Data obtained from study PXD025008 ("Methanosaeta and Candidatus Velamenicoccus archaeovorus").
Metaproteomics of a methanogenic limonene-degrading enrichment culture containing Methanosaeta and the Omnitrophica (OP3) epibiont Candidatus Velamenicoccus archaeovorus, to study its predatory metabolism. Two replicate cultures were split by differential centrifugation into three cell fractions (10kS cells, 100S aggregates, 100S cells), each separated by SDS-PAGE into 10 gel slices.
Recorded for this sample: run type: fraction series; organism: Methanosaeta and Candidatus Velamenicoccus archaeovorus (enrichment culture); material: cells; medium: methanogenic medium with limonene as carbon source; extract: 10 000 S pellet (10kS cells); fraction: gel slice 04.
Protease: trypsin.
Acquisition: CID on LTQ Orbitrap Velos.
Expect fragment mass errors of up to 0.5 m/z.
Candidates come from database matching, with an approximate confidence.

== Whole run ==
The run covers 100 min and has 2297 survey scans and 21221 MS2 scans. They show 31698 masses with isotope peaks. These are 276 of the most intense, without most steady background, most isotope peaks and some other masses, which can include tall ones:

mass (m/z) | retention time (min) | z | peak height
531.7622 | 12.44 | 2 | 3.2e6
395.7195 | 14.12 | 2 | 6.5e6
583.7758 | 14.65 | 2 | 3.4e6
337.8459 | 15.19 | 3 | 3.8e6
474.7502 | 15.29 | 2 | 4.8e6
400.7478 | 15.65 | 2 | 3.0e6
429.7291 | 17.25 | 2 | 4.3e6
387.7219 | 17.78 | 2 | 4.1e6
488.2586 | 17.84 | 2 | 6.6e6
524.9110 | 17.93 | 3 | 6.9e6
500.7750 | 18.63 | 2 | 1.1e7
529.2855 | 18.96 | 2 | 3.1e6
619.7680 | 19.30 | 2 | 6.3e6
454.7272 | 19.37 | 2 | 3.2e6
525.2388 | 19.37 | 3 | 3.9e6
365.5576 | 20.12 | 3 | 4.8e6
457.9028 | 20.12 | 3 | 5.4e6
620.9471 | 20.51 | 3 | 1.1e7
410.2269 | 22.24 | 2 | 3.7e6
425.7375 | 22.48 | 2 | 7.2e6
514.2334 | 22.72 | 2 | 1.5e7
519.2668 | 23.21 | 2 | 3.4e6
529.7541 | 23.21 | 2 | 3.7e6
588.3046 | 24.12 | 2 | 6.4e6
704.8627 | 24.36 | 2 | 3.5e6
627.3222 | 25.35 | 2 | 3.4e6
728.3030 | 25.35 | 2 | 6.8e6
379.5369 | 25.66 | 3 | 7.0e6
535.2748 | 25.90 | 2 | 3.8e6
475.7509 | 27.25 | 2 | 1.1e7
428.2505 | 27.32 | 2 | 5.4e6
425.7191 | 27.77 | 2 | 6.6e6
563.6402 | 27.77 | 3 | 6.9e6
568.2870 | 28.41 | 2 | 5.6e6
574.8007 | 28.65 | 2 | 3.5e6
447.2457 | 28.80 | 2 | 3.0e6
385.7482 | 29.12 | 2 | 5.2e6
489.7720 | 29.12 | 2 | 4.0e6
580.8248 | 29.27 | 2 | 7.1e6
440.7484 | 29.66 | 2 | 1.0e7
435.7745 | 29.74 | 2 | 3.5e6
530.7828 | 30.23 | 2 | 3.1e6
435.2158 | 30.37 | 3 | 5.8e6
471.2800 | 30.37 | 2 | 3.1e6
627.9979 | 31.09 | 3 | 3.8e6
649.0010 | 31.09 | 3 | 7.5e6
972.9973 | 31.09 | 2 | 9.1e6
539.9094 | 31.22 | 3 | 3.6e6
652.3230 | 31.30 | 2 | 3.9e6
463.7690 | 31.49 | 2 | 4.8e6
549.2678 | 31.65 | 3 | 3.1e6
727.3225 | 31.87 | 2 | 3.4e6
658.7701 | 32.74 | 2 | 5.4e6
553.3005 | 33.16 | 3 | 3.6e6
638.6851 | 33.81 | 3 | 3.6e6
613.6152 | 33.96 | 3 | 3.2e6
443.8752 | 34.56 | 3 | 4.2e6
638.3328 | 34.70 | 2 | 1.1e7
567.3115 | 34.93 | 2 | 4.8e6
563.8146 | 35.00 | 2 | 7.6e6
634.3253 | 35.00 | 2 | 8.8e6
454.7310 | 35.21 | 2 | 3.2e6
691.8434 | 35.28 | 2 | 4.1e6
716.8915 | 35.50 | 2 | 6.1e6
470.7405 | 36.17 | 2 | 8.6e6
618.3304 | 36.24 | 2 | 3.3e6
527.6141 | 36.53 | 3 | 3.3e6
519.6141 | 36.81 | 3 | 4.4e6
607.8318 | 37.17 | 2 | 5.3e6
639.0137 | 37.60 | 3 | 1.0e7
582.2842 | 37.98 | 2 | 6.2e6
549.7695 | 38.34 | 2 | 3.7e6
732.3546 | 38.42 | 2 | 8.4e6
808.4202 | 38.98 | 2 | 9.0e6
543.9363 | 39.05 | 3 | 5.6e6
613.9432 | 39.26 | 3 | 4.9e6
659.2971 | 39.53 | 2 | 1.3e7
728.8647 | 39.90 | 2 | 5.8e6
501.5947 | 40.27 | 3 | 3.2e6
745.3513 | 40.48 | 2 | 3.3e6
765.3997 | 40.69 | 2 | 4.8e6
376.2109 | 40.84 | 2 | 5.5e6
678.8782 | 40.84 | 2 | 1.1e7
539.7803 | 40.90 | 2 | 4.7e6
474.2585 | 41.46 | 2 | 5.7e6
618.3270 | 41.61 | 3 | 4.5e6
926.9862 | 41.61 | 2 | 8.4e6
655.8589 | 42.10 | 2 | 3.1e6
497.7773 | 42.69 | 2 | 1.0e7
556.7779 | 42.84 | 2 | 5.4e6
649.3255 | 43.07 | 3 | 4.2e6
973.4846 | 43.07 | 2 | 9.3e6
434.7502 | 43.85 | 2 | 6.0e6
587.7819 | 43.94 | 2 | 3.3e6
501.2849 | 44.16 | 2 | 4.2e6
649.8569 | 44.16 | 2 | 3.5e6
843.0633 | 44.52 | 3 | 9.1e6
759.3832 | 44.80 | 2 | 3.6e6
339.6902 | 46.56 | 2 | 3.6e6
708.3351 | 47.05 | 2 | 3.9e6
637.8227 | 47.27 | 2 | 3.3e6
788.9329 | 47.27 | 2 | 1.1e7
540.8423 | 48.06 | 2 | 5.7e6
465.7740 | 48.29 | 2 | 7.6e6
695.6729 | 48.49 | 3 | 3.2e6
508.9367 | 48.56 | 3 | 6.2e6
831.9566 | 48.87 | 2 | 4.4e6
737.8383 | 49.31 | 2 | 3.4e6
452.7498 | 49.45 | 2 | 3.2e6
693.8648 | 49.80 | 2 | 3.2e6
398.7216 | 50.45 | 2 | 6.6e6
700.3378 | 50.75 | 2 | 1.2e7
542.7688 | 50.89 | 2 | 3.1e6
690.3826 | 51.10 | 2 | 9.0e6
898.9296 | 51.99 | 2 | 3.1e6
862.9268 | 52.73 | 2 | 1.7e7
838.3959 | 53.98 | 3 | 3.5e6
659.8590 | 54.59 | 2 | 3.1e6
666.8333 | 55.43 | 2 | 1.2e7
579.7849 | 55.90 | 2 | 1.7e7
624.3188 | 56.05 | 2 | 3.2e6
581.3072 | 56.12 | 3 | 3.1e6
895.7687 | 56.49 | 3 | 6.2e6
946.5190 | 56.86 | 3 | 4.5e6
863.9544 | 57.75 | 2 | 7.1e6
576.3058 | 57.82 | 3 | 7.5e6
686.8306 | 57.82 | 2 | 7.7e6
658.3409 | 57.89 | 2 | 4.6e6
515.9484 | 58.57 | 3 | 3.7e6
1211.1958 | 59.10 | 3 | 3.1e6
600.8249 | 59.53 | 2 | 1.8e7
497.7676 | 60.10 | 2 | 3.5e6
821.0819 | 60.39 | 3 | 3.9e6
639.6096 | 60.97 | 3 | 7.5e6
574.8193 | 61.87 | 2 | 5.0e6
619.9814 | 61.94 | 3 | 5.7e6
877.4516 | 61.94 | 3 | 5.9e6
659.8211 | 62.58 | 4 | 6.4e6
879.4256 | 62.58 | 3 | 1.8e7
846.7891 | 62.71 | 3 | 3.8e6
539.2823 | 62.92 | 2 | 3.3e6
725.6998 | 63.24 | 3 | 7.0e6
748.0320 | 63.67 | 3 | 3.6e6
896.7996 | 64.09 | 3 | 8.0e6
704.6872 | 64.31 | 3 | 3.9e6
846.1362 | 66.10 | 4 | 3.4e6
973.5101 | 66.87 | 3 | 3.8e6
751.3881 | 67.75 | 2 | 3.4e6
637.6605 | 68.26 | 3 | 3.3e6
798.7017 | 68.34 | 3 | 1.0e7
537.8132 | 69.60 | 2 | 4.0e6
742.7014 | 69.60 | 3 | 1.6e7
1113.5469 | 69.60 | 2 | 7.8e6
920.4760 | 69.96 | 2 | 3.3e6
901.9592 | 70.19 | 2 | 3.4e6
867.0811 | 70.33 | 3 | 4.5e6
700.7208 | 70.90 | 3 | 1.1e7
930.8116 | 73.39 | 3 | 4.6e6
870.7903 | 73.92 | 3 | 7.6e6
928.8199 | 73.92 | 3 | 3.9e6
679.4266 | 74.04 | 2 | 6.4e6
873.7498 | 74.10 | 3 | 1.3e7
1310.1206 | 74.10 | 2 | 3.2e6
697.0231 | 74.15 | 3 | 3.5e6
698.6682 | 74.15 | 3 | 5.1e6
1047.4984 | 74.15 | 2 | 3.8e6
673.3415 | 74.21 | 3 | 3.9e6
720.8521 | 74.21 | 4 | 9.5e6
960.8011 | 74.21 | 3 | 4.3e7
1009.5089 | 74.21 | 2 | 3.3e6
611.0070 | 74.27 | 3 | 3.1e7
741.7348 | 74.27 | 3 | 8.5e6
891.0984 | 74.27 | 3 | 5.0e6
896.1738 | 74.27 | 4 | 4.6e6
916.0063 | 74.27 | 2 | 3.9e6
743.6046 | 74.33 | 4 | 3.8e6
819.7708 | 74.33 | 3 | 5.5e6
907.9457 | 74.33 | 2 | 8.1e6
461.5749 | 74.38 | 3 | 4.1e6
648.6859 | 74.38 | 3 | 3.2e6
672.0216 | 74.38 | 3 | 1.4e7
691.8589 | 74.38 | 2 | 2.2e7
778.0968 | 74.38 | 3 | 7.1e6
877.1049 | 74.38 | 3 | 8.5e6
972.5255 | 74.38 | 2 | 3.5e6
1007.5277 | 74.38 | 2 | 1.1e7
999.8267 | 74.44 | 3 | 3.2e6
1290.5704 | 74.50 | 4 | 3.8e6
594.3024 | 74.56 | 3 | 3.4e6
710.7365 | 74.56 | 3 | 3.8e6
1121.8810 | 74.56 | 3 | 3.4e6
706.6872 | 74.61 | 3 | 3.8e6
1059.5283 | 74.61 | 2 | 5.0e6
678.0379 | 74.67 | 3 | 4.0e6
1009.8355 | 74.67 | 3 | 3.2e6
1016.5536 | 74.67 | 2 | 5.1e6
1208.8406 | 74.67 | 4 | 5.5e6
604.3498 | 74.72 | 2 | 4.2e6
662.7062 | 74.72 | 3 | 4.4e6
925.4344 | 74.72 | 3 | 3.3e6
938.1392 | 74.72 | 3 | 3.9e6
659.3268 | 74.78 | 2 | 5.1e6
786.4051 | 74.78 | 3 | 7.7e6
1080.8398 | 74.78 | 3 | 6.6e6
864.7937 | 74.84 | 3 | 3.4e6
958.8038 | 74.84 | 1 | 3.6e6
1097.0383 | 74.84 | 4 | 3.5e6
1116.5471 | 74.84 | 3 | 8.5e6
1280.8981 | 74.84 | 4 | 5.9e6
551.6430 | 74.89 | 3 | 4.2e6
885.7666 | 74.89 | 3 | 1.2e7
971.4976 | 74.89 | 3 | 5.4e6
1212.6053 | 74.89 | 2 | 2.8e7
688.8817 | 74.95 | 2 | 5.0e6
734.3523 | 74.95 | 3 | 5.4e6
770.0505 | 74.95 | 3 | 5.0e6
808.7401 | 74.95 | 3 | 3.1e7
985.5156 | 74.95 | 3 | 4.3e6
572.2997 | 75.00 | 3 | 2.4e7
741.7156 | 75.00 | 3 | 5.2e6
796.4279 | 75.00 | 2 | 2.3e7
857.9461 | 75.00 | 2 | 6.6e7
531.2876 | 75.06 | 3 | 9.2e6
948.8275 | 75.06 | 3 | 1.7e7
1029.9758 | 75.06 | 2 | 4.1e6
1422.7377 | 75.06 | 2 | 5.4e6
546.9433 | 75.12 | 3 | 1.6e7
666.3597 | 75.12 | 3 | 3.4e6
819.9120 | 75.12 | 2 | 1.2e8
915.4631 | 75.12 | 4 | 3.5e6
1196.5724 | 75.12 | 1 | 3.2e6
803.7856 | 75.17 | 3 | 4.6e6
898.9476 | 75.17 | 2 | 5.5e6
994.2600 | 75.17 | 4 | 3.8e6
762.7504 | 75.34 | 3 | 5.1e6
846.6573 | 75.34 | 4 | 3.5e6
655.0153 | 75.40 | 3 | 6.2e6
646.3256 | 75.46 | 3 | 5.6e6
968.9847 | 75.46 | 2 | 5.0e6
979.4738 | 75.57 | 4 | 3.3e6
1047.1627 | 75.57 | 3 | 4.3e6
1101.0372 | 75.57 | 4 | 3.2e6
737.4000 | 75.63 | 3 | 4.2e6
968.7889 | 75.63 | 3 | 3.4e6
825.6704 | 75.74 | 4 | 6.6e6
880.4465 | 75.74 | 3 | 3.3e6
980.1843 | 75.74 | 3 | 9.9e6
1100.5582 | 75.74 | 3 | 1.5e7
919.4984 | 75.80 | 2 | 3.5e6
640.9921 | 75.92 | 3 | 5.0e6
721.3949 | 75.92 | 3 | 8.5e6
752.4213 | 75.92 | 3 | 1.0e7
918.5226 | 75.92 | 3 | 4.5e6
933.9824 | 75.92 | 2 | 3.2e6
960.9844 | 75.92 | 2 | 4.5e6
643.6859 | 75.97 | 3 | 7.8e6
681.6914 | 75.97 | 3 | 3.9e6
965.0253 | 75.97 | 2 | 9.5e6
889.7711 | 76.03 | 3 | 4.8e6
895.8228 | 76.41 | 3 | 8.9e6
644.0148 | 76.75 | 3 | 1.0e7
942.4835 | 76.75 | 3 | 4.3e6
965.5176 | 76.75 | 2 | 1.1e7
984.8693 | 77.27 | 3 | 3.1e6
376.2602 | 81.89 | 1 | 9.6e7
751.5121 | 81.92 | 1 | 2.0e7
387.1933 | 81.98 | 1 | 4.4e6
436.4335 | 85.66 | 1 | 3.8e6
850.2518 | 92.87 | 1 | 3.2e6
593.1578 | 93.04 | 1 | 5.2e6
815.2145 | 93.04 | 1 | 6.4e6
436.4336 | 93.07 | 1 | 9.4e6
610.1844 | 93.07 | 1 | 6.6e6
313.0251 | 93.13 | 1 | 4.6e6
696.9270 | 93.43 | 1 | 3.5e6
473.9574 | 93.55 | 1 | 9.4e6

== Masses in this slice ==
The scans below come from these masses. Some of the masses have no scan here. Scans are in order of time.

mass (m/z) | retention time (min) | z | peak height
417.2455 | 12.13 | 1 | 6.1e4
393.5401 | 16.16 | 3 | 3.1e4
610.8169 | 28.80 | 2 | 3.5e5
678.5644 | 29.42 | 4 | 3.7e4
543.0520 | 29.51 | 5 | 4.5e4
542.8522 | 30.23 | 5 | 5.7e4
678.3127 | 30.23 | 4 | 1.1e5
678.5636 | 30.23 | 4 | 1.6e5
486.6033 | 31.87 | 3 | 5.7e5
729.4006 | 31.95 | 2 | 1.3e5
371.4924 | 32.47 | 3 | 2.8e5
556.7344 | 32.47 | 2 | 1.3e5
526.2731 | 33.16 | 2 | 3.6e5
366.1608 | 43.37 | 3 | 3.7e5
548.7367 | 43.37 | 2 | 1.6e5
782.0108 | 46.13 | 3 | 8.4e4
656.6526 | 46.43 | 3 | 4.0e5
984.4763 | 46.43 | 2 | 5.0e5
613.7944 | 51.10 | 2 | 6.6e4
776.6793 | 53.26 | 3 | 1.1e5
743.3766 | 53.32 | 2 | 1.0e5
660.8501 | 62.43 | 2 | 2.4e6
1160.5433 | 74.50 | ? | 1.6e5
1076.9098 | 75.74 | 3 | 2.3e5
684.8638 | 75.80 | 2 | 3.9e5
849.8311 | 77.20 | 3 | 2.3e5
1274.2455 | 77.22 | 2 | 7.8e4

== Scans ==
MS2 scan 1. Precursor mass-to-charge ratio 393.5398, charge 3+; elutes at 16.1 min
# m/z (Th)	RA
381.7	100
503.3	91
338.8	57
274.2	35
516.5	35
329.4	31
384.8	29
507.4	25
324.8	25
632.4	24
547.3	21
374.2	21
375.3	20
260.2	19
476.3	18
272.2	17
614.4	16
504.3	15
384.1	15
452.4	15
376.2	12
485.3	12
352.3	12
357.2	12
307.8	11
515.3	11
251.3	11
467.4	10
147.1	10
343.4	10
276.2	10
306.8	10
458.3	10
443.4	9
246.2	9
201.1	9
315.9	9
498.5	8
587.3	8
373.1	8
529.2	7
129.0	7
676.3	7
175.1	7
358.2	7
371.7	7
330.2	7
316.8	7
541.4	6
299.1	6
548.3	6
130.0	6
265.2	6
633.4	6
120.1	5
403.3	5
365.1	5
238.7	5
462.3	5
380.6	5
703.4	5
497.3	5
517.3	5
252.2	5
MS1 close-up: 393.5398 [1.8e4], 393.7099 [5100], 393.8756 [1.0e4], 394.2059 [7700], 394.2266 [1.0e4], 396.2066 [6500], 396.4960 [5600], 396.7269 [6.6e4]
Peptide call: FKAEAEEQVK - 0.99
Labelled peaks:
mz,ion
147.1,y1
238.7,b4 2+
246.2,y2
265.2,b5-H2O 2+
274.2,b5 2+
276.2,b2
338.8,b6 2+
352.3,y6 2+
357.2,y3-NH3
374.2,y3
403.3,b7 2+
452.4,y8 2+
467.4,b8 2+
476.3,b4
503.3,y4
504.3,y4 13C
516.5,y9 2+
529.2,b5-H2O
547.3,b5
548.3,b5 13C
632.4,y5
633.4,y5 13C
676.3,b6
703.4,y6

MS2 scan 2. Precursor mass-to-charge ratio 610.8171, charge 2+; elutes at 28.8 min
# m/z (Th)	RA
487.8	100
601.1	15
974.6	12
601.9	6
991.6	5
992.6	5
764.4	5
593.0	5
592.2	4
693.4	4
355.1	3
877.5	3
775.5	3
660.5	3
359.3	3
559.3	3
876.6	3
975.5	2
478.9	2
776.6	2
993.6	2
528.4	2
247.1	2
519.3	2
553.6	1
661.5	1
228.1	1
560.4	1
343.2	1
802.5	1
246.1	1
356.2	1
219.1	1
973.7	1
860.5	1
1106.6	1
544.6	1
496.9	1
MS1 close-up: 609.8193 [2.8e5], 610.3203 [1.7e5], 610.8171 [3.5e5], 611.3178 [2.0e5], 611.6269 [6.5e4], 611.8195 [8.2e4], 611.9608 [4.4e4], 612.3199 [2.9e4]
Peptide call: FVPIASSGDTAR - 0.99
Labelled peaks:
mz,ion
478.9,y10-H2O 2+
487.8,y10 2+
519.3,y5
528.4,b5
693.4,y7
764.4,y8
877.5,y9
974.6,y10
975.5,b10

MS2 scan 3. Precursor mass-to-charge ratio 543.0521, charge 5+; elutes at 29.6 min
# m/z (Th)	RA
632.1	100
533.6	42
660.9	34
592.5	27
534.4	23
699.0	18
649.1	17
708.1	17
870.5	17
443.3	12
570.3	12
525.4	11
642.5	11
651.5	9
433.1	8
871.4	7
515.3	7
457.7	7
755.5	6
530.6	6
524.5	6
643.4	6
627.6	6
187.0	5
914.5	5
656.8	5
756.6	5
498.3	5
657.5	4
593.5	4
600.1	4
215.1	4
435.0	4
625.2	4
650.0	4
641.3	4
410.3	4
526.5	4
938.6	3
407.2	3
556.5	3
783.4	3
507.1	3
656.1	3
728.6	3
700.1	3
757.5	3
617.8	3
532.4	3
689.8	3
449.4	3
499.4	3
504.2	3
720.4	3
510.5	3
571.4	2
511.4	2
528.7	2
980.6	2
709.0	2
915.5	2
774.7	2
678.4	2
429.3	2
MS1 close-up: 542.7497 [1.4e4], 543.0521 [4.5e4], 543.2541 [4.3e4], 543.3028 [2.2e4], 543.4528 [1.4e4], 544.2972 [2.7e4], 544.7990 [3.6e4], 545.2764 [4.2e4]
Peptide call: ADGAKPSGSGKDDDIIDAEYKEEDGK at M+1 - 0.85 / another sequence or form - 0.15
Labelled peaks:
mz,ion
443.3,b5
592.5,y10 2+
642.5,b14-H2O 2+
649.1,y11 2+
651.5,b14 2+
699.0,b15-H2O 2+
708.1,b15 2+

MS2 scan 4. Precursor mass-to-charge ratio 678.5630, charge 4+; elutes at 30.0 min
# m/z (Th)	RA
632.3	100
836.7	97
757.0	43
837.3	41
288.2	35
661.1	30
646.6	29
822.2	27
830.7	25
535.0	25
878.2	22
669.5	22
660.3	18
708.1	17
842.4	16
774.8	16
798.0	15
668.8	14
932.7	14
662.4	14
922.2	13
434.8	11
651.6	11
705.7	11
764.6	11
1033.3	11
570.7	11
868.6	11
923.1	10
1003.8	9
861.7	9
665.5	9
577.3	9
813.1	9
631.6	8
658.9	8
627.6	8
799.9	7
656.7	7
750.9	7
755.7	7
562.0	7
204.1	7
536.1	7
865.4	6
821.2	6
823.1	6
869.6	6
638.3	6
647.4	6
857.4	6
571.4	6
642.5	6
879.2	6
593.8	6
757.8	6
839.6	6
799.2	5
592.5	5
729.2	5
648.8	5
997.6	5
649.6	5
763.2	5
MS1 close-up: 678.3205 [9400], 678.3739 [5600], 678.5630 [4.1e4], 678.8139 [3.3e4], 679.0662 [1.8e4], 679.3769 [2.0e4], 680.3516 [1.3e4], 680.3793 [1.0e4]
Peptide call: ADGAKPSGSGKDDDIIDAEYKEEDGK at M+1 - 0.99
Labelled peaks:
mz,ion
204.1,y2
434.8,y7 2+ or b14 3+
535.0,y9 2+
577.3,y5
592.5,y10 2+
593.8,b13 2+
648.8,y11 2+
651.6,b14 2+
669.5,b20 3+
708.1,b15 2+
757.0,y21 3+
763.2,y13 2+
764.6,b16 2+
813.1,b17-H2O 2+
822.2,b17 2+
836.7,b24 3+
842.4,y24 3+
857.4,b18 2+
868.6,y7
869.6,y7 13C
878.2,y15 2+
922.2,b19 2+
997.6,y8
1003.8,b20 2+

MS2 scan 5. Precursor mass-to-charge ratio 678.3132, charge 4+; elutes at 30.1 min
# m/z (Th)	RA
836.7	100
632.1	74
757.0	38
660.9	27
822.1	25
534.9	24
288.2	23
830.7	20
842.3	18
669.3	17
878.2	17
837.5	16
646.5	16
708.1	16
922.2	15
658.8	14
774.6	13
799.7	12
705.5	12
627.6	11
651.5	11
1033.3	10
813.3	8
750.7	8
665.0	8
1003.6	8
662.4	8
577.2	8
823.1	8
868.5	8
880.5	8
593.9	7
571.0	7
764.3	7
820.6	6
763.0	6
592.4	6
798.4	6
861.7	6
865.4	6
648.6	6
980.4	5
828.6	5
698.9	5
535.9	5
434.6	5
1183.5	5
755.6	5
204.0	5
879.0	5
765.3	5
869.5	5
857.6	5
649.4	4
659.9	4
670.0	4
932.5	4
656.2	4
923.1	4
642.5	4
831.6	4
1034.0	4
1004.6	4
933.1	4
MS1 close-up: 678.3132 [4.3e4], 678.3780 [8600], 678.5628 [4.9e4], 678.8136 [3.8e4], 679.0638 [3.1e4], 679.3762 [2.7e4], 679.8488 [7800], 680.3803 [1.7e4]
Peptide call: ADGAKPSGSGKDDDIIDAEYKEEDGK - 0.99
Labelled peaks:
mz,ion
204.0,y2
534.9,y9 2+
577.2,y5
592.4,y10 2+
593.9,b13 2+
651.5,b14 2+
705.5,y6 or y12 2+
708.1,b15 2+
757.0,y21 3+
763.0,y13 2+
764.3,b16 2+
799.7,y22 3+
813.3,b17-H2O 2+ or b17-NH3 2+
820.6,y14 2+
822.1,b17 2+
828.6,b10
836.7,b24 3+
842.3,y24 3+
857.6,b18 2+
868.5,y7
869.5,y7 13C
878.2,y15 2+
922.2,b19 2+
1003.6,b20 2+
1183.5,y10

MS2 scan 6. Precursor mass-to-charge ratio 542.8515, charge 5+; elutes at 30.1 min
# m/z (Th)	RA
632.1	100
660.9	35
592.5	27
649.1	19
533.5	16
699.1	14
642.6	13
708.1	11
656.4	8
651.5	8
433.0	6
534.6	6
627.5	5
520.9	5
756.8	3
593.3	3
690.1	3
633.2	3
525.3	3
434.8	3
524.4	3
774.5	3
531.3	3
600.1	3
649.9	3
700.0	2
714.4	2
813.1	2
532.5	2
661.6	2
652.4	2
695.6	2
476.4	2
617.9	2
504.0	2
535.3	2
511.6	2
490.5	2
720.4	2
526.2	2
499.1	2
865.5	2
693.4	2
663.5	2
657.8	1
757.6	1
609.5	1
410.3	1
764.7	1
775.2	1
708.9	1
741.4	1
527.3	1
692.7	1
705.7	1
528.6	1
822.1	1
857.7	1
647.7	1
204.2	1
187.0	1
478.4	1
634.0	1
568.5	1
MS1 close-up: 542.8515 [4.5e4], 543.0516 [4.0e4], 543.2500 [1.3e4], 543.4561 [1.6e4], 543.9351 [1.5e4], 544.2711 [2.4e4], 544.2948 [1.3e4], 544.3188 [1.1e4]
The same neutral mass as scan 5, in a different charge state and at about the same time. Shared peaks include scan 5's b14 2+, b15 2+, y10 2+ and y21 3+.
Peptide call: ADGAKPSGSGKDDDIIDAEYKEEDGK - 0.99
Labelled peaks:
mz,ion
592.5,y10 2+
642.6,b14-H2O 2+
649.1,y11 2+
651.5,b14 2+
656.4,a8
699.1,b15-H2O 2+
708.1,b15 2+
756.8,y21 3+
813.1,b17-H2O 2+

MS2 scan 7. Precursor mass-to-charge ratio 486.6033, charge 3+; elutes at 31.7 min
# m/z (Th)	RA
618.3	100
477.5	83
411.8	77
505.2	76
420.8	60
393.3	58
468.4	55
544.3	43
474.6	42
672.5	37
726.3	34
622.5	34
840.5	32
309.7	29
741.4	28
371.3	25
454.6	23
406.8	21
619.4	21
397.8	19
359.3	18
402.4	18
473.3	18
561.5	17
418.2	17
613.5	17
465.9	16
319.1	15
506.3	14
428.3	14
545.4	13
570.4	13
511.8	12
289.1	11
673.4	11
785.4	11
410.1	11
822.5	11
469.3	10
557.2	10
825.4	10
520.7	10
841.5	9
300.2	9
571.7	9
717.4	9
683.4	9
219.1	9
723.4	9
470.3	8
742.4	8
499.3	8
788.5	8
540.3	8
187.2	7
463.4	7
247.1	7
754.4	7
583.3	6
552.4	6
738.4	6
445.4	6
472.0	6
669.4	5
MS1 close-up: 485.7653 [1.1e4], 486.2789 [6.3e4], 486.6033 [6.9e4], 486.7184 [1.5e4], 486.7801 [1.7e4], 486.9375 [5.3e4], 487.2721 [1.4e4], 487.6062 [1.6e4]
Peptide call: TIRPDGTVISVGDK - 0.99
Labelled peaks:
mz,ion
187.2,a2
309.7,y6 2+
319.1,y3
359.3,y7 2+
371.3,b3 or b7 2+
411.8,b8-H2O 2+
418.2,y4
420.8,b8 2+
468.4,b4 or b9-H2O 2+
477.5,b9 2+
505.2,y5
506.3,y5 13C
511.8,b10-H2O 2+
520.7,b10 2+
544.3,y11 2+
561.5,b11-H2O 2+
570.4,b11 2+
583.3,b5
618.3,y6
619.4,y6 13C
622.5,y12 2+
717.4,y7
723.4,b7-H2O
741.4,b7
742.4,b7 13C
822.5,b8-H2O
840.5,b8
841.5,b8 13C

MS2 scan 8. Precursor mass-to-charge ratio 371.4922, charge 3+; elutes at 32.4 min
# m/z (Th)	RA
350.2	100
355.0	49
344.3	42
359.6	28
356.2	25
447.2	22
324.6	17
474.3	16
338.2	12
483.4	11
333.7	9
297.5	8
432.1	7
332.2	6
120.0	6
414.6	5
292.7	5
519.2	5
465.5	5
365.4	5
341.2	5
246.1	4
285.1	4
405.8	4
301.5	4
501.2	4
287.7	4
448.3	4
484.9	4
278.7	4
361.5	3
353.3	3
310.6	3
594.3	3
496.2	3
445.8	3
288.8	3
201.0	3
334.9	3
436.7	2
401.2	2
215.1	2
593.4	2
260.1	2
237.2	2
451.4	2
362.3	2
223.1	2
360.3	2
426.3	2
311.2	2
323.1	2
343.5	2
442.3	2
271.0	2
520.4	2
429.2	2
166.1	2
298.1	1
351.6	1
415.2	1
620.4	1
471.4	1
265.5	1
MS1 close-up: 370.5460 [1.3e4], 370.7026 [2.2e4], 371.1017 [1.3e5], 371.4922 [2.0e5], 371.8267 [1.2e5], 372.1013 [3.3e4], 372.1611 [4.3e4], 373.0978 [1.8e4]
Peptide call: FHFSM[Oxidation]SHGF - 0.99
Labelled peaks:
mz,ion
285.1,b2
297.5,y5 2+ or b7 3+
324.6,b5-H2O 2+
333.7,b5 2+
341.2,y6 2+
432.1,b3
447.2,y4
448.3,y4 13C
474.3,b8 2+ or y8-H2O 2+
483.4,y8 2+
519.2,b4
520.4,b4 13C
594.3,y5

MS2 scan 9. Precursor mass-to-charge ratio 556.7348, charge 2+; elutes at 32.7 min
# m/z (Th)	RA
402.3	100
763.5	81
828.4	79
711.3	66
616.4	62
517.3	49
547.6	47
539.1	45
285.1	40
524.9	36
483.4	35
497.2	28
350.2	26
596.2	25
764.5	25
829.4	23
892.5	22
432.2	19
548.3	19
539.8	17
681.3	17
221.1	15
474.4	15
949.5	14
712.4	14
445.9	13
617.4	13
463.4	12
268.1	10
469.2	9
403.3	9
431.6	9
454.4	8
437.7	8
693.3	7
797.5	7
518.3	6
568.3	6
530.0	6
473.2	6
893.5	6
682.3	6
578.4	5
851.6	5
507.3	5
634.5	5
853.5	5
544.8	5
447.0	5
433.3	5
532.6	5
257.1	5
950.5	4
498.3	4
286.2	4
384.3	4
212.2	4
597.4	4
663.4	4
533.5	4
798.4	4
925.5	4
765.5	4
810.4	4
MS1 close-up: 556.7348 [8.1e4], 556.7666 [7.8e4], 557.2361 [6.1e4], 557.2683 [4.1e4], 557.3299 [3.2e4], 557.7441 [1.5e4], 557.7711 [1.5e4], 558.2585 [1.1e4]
Same neutral mass as scan 8, in a different charge state and at about the same time. The peaks in common include that scan's b2, b3 and y8 2+.
Peptide call: FHFSM[Oxidation]SHGF - 0.99
Labelled peaks:
mz,ion
257.1,a2
285.1,b2
432.2,b3
433.3,b3 13C
445.9,b7 2+
474.4,b8 2+ or y8-H2O 2+
483.4,y8 2+
547.6,precursor-H2O 2+
663.4,y6-H2O
681.3,y6
682.3,y6 13C
810.4,y7-H2O
828.4,y7
829.4,y7 13C

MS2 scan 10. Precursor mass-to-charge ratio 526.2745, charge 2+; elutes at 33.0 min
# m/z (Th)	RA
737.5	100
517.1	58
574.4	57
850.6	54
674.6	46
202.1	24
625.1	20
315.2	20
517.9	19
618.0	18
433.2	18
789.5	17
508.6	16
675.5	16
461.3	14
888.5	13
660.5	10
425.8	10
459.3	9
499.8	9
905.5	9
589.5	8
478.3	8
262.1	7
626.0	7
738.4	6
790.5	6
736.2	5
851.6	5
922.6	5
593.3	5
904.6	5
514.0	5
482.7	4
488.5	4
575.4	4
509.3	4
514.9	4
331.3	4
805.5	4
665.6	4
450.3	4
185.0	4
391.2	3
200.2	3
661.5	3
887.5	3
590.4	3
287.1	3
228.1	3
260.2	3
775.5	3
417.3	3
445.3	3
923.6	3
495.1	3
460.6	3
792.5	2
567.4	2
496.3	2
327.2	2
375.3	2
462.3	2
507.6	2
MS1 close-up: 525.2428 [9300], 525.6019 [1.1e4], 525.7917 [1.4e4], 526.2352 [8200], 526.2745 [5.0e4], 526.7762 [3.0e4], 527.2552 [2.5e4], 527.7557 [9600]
Peptide call: SNLYDQALK - 0.99
Labelled peaks:
mz,ion
185.0,b2-NH3
202.1,b2
260.2,y2
287.1,a3
315.2,b3
331.3,y3
425.8,y7 2+
450.3,a4
459.3,y4
461.3,b4-NH3
462.3,b4-NH3 13C
478.3,b4
517.1,precursor-H2O 2+
574.4,y5
593.3,b5
737.5,y6
738.4,y6 13C
775.5,b7-NH3
792.5,b7
850.6,y7
851.6,y7 13C
887.5,b8-H2O
888.5,b8-NH3
905.5,b8

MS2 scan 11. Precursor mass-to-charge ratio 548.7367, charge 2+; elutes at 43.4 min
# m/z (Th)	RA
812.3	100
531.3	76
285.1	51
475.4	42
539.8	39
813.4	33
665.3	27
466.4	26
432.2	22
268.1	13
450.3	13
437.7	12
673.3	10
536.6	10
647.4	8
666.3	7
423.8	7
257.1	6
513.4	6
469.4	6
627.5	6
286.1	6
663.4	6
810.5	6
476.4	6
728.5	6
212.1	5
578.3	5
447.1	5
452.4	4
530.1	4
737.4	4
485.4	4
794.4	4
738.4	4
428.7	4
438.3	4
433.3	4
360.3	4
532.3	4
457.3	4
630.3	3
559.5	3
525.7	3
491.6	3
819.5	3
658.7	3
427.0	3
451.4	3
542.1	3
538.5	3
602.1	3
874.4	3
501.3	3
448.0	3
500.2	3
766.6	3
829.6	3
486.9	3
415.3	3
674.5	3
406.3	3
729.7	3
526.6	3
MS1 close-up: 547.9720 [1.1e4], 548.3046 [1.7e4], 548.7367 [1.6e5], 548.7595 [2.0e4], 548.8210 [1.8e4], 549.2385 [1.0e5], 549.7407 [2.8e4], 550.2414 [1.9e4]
Relative to scan 8, the neutral mass is about 16.00 Da lighter. Shared peaks include that scan's b2 and b3. Moved by the same mass, divided by the ion's charge: scan 8's y5 to 578.3, y8 2+ to 475.4.
Peptide call: FHFSMSHGF - 0.99
Labelled peaks:
mz,ion
257.1,a2
268.1,b2-NH3
285.1,b2
360.3,y3
432.2,b3
433.3,b3 13C
437.7,b7 2+
466.4,b8 2+ or y8-H2O 2+
475.4,y8 2+
501.3,b4-H2O
539.8,precursor-H2O 2+
578.3,y5
647.4,y6-H2O
665.3,y6
666.3,y6 13C
737.4,b6
794.4,y7-H2O
812.3,y7
813.4,y7 13C
874.4,b7

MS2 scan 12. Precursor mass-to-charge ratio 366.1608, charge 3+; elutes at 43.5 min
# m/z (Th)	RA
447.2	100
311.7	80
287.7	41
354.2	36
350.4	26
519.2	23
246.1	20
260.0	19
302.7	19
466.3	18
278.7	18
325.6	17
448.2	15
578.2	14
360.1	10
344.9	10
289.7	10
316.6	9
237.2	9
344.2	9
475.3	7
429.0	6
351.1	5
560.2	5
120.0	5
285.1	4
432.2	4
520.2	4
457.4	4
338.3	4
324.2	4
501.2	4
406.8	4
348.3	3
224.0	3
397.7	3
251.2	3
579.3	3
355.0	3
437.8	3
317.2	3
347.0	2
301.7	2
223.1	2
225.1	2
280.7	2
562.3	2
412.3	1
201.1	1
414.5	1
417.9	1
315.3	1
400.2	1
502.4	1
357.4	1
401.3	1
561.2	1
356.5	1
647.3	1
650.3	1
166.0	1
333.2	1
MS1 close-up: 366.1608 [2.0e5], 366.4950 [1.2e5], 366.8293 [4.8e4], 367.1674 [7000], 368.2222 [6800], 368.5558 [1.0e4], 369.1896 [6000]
The same neutral mass as scan 11, at another charge and at about the same time. Recurring here: that scan's b2, b3, b7 2+, y3, y5 and y8 2+.
Peptide call: FHFSMSHGF - 0.99
Labelled peaks:
mz,ion
223.1,y2
224.0,y4 2+
260.0,b4 2+
285.1,b2
289.7,y5 2+
316.6,b5-H2O 2+
325.6,b5 2+
360.1,y3
406.8,y7 2+
432.2,b3
437.8,b7 2+
447.2,y4
448.2,y4 13C
466.3,b8 2+ or y8-H2O 2+
475.3,y8 2+
501.2,b4-H2O
502.4,b4-H2O 13C
519.2,b4
520.2,b4 13C
578.2,y5
579.3,y5 13C

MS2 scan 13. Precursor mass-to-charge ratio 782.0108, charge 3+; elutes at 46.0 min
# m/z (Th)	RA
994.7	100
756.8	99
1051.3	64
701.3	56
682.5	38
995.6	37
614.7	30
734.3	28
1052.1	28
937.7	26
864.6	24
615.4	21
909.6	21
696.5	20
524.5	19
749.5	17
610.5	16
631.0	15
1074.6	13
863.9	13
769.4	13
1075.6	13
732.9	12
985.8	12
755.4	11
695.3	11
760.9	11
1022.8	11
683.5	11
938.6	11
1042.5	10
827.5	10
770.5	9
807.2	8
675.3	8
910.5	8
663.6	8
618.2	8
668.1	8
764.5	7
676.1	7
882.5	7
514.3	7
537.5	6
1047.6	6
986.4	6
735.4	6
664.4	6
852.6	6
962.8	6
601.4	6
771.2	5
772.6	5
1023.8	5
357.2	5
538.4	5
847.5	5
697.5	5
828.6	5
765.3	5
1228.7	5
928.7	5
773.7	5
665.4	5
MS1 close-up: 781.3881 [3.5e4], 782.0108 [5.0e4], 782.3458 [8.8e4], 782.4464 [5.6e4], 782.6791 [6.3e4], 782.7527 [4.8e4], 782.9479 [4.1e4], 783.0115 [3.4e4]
Peptide call: SGVLNM[Oxidation]NDYDGN[Deamidated]GYYFNAGKK - 0.95
Labelled peaks:
mz,ion
357.2,b4
524.5,y9 2+
610.5,y11 2+
618.2,b6
668.1,y12 2+
701.3,y18 3+
734.3,y19 3+
749.5,y13 2+
807.2,y14 2+
827.5,y7
828.6,y7 13C
847.5,b8
863.9,y15 2+
937.7,y16 2+
994.7,y17 2+
1047.6,y9
1051.3,y18 2+

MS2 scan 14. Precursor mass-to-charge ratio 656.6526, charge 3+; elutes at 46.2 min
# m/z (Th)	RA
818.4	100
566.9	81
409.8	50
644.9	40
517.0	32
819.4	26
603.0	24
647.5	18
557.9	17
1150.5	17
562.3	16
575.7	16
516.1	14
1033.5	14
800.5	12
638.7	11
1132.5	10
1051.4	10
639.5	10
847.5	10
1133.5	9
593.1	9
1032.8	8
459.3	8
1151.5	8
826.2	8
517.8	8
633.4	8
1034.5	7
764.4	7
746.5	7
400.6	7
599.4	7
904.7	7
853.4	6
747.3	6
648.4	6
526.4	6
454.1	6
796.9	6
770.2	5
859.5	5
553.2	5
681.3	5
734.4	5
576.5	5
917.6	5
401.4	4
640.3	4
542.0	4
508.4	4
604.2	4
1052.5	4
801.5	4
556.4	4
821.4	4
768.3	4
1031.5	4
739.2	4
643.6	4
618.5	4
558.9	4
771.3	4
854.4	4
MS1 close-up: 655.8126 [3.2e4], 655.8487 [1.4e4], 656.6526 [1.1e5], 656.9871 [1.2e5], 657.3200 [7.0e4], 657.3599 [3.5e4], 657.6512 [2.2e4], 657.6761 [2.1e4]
Peptide call: AANTGSYVWTVPQTTTDR - 0.60 / another sequence or form - 0.40
Labelled peaks:
mz,ion
409.8,y7 2+
459.3,y8 2+
517.0,b10-H2O 2+
566.9,b11-H2O 2+
575.7,b11 2+
593.1,y5
603.0,y10 2+
764.4,b8
800.5,y7-H2O
801.5,y7-H2O 13C
818.4,y7
819.4,y7 13C
847.5,y15-H2O 2+
1051.4,b10
1052.5,b10 13C
1132.5,b11-H2O
1150.5,b11
1151.5,b11 13C

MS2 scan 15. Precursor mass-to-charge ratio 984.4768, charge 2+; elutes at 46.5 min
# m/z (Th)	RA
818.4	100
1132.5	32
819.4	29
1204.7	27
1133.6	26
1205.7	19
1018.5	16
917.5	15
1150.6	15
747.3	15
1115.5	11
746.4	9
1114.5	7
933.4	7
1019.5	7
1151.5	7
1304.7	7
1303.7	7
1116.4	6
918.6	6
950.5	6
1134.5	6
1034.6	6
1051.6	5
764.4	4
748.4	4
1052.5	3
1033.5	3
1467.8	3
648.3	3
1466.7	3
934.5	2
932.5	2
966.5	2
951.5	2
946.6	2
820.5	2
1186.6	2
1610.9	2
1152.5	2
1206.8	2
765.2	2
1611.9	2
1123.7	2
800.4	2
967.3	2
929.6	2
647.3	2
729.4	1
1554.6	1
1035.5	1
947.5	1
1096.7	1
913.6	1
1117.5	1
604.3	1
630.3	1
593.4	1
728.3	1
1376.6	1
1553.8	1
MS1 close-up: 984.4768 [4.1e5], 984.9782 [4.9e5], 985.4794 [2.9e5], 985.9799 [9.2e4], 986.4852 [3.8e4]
Peptide call: AANTGSYVWTVPQTTTDR - 0.99
Labelled peaks:
mz,ion
648.3,b7-NH3
746.4,b8-H2O
747.3,b8-NH3
748.4,b8-NH3 13C
764.4,b8
765.2,b8 13C
818.4,y7
819.4,y7 13C
917.5,y8
918.6,y8 13C
932.5,b9-H2O
933.4,b9-NH3
934.5,b9-NH3 13C
950.5,b9
951.5,b9 13C
1018.5,y9
1019.5,y9 13C
1033.5,b10-H2O
1034.6,b10-NH3
1035.5,b10-NH3 13C
1051.6,b10
1052.5,b10 13C
1132.5,b11-H2O
1150.6,b11
1151.5,b11 13C
1186.6,y10-H2O
1204.7,y10
1205.7,y10 13C
1303.7,y11
1304.7,y11 13C
1466.7,y12
1467.8,y12 13C
1610.9,y14
1611.9,y14 13C

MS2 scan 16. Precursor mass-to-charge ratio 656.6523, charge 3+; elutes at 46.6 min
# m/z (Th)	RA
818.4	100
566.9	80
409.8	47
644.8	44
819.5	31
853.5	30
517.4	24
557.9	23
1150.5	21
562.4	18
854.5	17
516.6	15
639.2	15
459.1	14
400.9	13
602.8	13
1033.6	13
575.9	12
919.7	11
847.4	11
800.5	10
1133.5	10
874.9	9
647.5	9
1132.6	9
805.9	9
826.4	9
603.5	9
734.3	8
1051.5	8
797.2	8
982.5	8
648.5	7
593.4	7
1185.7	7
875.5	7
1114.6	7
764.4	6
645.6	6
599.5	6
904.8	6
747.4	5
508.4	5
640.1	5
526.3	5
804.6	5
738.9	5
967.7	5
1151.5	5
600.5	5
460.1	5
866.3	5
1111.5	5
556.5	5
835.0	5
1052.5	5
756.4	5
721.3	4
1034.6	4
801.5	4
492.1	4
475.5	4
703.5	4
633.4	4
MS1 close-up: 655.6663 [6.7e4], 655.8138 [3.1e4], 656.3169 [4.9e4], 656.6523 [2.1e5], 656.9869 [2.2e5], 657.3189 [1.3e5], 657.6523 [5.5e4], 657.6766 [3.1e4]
Same neutral mass as scan 15, at another charge and at about the same time. Recurring here: that scan's b8, b10, b11 and y7.
Peptide call: AANTGSYVWTVPQTTTDR - 0.90
Labelled peaks:
mz,ion
409.8,y7 2+
459.1,y8 2+
517.4,b10-H2O 2+
526.3,b10 2+
566.9,b11-H2O 2+
575.9,b11 2+
593.4,y5
602.8,y10 2+
721.3,y6
734.3,y12 2+
738.9,b14 2+
747.4,b8-NH3
764.4,b8
800.5,y7-H2O
805.9,y14 2+
818.4,y7
819.5,y7 13C
847.4,y15-H2O 2+
1051.5,b10
1052.5,b10 13C
1132.6,b11-H2O
1150.5,b11
1151.5,b11 13C

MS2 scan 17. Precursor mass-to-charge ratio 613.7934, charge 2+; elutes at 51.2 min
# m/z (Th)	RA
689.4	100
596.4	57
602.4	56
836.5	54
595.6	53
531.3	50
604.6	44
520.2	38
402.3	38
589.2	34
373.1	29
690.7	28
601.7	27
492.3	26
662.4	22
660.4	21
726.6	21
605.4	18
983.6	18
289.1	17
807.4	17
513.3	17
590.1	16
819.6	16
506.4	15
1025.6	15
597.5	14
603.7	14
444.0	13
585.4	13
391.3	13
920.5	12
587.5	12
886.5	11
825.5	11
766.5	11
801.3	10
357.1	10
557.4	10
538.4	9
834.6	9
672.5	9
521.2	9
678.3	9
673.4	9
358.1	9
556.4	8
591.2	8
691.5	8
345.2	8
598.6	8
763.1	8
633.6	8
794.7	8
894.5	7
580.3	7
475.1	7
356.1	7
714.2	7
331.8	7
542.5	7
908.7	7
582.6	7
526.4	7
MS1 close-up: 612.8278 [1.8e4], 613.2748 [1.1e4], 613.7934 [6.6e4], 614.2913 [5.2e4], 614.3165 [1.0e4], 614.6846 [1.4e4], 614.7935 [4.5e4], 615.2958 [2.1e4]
Peptide call: ENFFSAELNR - 0.99
Labelled peaks:
mz,ion
289.1,y2
345.2,y6 2+
373.1,b3-H2O
391.3,b3
402.3,y3
492.3,y8 2+
513.3,y4-H2O
520.2,b4-H2O
531.3,y4
538.4,b4
602.4,y5
604.6,precursor-H2O 2+
678.3,b6-H2O
689.4,y6
807.4,b7-H2O
825.5,b7
836.5,y7
920.5,b8-H2O
983.6,y8

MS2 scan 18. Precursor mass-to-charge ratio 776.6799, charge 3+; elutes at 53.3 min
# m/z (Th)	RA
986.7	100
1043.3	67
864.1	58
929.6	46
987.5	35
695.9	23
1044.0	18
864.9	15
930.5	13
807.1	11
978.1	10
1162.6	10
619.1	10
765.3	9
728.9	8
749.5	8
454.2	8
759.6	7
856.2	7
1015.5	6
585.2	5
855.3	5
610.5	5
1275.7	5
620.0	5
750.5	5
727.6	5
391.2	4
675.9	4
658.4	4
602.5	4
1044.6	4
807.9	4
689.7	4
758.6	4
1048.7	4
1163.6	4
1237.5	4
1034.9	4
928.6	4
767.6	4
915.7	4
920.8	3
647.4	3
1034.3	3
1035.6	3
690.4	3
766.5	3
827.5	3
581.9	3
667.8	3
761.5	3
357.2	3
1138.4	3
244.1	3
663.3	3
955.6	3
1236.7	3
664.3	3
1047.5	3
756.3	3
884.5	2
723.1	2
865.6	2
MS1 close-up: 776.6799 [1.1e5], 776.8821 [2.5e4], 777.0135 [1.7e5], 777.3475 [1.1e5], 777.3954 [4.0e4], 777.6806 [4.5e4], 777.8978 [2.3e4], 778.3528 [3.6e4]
Compared with scan 13, this peptide measures about 15.99 Da lighter. Recurring here: that scan's b4, y7, y9, y11 2+, y12 2+, y13 2+, y14 2+ and y15 2+. Moved by the same mass, divided by the ion's charge: that scan's y16 2+ to 929.6, y17 2+ to 986.7, y18 2+ to 1043.3, y18 3+ to 695.9, y19 3+ to 728.9.
Peptide call: SGVLNMNDYDGN[Deamidated]GYYFNAGKK - 0.95
Labelled peaks:
mz,ion
244.1,b3
357.2,b4
454.2,b5-NH3
581.9,y10 2+
610.5,y11 2+
667.8,y12 2+
695.9,y18 3+
728.9,y19 3+
749.5,y13 2+
807.1,y14 2+
827.5,y7
864.1,y15 2+
929.6,y16 2+
986.7,y17 2+
1043.3,y18 2+
1047.5,y9
1162.6,y10
1163.6,y10 13C

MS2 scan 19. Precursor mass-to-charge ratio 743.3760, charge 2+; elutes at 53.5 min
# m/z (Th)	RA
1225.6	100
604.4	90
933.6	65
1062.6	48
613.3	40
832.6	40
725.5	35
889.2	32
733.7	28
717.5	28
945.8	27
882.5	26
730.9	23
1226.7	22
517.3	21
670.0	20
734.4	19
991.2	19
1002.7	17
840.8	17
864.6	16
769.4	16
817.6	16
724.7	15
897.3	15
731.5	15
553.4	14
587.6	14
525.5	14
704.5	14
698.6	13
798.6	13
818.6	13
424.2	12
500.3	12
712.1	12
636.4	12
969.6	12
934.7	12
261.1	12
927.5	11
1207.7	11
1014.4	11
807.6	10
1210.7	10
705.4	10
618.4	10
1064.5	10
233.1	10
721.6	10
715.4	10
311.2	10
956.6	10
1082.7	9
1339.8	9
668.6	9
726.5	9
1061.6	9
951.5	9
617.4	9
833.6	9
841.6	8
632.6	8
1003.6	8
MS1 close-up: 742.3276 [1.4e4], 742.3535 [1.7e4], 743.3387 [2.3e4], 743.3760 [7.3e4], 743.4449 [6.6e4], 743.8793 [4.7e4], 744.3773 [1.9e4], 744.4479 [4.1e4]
Peptide call: FLYETDLSLQEK - 0.99
Labelled peaks:
mz,ion
233.1,a2
261.1,b2
424.2,b3
517.3,y4
553.4,b4
604.4,y5
613.3,y10 2+
636.4,b5-H2O
670.0,y11 2+
717.5,y6
734.4,precursor-H2O 2+
769.4,b6
832.6,y7
833.6,y7 13C
882.5,b7
933.6,y8
934.7,y8 13C
951.5,b8-H2O
969.6,b8
1062.6,y9
1064.5,b9-H2O
1082.7,b9
1210.7,b10
1225.6,y10
1226.7,y10 13C
1339.8,b11

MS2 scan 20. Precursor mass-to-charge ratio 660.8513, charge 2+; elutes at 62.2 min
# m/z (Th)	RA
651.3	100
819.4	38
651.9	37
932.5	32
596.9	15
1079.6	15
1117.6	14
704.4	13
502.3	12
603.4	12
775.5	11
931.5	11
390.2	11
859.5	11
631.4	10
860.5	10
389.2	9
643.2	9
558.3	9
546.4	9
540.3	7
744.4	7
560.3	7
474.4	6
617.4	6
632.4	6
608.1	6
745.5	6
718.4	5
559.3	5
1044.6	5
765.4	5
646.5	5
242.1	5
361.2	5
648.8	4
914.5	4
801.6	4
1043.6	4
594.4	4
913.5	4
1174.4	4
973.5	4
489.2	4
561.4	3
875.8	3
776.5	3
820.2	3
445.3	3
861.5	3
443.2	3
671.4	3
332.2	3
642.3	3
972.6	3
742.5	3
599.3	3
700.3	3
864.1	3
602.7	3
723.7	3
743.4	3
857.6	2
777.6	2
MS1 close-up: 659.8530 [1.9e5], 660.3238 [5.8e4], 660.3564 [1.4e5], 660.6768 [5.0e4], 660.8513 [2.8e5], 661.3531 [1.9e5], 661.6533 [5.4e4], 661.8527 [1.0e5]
Peptide call: GALFIDTGGVWGK - 0.99
Labelled peaks:
mz,ion
242.1,b3
361.2,a4
389.2,b4
390.2,y3
474.4,a5
489.2,y4
502.3,b5
540.3,y10 2+
546.4,y5
596.9,y11 2+
599.3,b6-H2O
603.4,y6
617.4,b6
651.9,precursor-H2O 2+
700.3,b7-H2O
704.4,y7
718.4,b7
775.5,b8
776.5,b8 13C
819.4,y8
820.2,y8 13C
913.5,b10-H2O
914.5,y9-H2O
931.5,b10
932.5,y9
1079.6,y10
1117.6,b11

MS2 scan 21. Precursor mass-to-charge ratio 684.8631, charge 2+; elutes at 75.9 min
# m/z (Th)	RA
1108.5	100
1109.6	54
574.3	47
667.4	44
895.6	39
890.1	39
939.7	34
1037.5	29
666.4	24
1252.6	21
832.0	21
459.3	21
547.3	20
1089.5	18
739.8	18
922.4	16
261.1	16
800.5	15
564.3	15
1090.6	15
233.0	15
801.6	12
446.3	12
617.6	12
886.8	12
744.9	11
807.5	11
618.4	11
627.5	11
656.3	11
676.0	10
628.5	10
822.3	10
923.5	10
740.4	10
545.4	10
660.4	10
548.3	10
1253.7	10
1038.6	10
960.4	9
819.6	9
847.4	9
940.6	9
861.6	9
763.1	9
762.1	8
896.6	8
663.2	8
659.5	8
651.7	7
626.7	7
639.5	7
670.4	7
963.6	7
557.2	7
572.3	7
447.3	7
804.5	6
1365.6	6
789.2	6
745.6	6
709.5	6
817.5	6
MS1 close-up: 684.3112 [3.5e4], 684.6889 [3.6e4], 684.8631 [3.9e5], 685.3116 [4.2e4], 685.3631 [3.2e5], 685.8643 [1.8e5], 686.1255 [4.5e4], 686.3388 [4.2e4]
Peptide call: LFADDFLTWLK - 0.99
Labelled peaks:
mz,ion
233.0,a2
261.1,b2
446.3,y3
547.3,y4
660.4,y5
676.0,precursor-H2O 2+
709.5,b6
804.5,b7-H2O
807.5,y6
822.3,b7
922.4,y7
1037.5,y8
1038.6,y8 13C
1108.5,y9
1109.6,y9 13C

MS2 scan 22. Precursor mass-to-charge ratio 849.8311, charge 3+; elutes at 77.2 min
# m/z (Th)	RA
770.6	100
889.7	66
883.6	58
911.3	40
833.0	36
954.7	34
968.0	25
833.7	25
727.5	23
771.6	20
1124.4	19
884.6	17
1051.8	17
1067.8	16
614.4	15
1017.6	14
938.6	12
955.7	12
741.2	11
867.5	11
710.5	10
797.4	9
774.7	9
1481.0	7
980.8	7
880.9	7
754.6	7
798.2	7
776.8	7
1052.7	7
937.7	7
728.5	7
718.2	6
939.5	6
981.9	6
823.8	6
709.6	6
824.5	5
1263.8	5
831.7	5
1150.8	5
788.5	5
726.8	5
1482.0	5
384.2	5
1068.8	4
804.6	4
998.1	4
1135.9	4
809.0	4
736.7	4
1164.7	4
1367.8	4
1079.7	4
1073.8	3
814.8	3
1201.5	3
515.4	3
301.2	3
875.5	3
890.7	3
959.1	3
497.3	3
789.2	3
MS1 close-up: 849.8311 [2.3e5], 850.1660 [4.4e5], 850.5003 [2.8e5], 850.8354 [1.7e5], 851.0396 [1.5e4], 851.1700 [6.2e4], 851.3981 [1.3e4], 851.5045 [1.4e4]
Peptide call: NWTLVLPLSLDDILALPINSVLK - 0.99
Labelled peaks:
mz,ion
301.2,b2
384.2,b3-H2O
497.3,b4-H2O
515.4,b4
614.4,b5
710.5,b6-NH3
727.5,b6
728.5,b6 13C
741.2,b13 2+
770.6,y7
771.6,y7 13C
788.5,b14-H2O 2+
797.4,b14 2+ or y15-H2O 2+
833.0,b15 2+
883.6,y8
884.6,y8 13C
889.7,b16 2+
911.3,y17 2+
954.7,y9
955.7,y9 13C
968.0,y18 2+
1017.6,y19 2+
1051.8,b19 2+
1067.8,y10
1068.8,y10 13C
1073.8,y20 2+
1124.4,y21 2+
1135.9,b21-H2O 2+
1201.5,b22 2+
1367.8,b12
1481.0,b13
1482.0,b13 13C

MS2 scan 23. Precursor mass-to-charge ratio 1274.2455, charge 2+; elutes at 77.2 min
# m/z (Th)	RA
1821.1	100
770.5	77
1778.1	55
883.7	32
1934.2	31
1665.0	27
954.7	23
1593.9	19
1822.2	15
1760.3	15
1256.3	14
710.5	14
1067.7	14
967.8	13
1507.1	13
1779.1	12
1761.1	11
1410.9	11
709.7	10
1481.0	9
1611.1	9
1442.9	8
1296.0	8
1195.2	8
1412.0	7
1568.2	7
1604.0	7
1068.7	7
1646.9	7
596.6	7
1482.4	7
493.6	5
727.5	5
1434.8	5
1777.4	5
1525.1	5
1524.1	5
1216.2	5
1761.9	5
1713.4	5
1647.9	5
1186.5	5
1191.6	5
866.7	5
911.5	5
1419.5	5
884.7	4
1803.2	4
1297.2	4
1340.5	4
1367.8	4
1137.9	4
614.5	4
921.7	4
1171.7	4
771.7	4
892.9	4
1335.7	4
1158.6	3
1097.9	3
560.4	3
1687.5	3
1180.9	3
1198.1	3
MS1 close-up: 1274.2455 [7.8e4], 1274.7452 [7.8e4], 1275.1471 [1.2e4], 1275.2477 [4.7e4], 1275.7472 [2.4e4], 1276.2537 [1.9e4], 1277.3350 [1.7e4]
Same neutral mass as scan 22, in a different charge state and at about the same time. The peaks in common include scan 22's b6, b12, b13, y7, y8, y9, y10 and y18 2+.
Peptide call: NWTLVLPLSLDDILALPINSVLK - 0.99
Labelled peaks:
mz,ion
560.4,y5
596.6,b5-H2O
614.5,b5
709.7,b6-H2O
710.5,b6-NH3
727.5,b6
770.5,y7
771.7,y7 13C
883.7,y8
884.7,y8 13C
954.7,y9
967.8,y18 2+
1067.7,y10
1068.7,y10 13C
1137.9,b10
1180.9,y11
1296.0,y12
1367.8,b12
1410.9,y13
1412.0,y13 13C
1481.0,b13
1524.1,y14
1525.1,y14 13C
1593.9,b14
1611.1,y15
1646.9,b15-H2O
1665.0,b15
1778.1,b16
1779.1,b16 13C
1803.2,y17-H2O
1821.1,y17
1822.2,y17 13C
1934.2,y18

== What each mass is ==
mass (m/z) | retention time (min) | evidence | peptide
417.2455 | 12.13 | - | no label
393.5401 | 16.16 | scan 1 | FKAEAEEQVK
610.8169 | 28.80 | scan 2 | FVPIASSGDTAR
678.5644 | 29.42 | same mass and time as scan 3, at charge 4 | ADGAKPSGSGKDDDIIDAEYKEEDGK at M+1
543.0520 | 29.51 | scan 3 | ADGAKPSGSGKDDDIIDAEYKEEDGK at M+1
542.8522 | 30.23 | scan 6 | ADGAKPSGSGKDDDIIDAEYKEEDGK
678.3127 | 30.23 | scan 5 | ADGAKPSGSGKDDDIIDAEYKEEDGK
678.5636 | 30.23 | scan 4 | ADGAKPSGSGKDDDIIDAEYKEEDGK at M+1
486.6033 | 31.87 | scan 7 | TIRPDGTVISVGDK
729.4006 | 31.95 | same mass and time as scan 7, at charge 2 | TIRPDGTVISVGDK
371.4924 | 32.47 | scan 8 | FHFSM[Oxidation]SHGF
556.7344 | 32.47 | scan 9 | FHFSM[Oxidation]SHGF
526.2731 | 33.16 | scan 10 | SNLYDQALK
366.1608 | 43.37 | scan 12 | FHFSMSHGF
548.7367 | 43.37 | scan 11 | FHFSMSHGF
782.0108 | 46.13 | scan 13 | SGVLNM[Oxidation]NDYDGN[Deamidated]GYYFNAGKK
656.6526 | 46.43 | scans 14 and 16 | AANTGSYVWTVPQTTTDR
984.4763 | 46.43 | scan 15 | AANTGSYVWTVPQTTTDR
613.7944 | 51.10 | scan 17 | ENFFSAELNR
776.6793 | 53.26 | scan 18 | SGVLNMNDYDGN[Deamidated]GYYFNAGKK
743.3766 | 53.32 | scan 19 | FLYETDLSLQEK
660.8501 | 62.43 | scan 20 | GALFIDTGGVWGK
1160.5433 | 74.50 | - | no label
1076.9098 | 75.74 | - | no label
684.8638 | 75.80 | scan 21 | LFADDFLTWLK
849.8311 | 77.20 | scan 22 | NWTLVLPLSLDDILALPINSVLK
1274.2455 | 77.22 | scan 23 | NWTLVLPLSLDDILALPINSVLK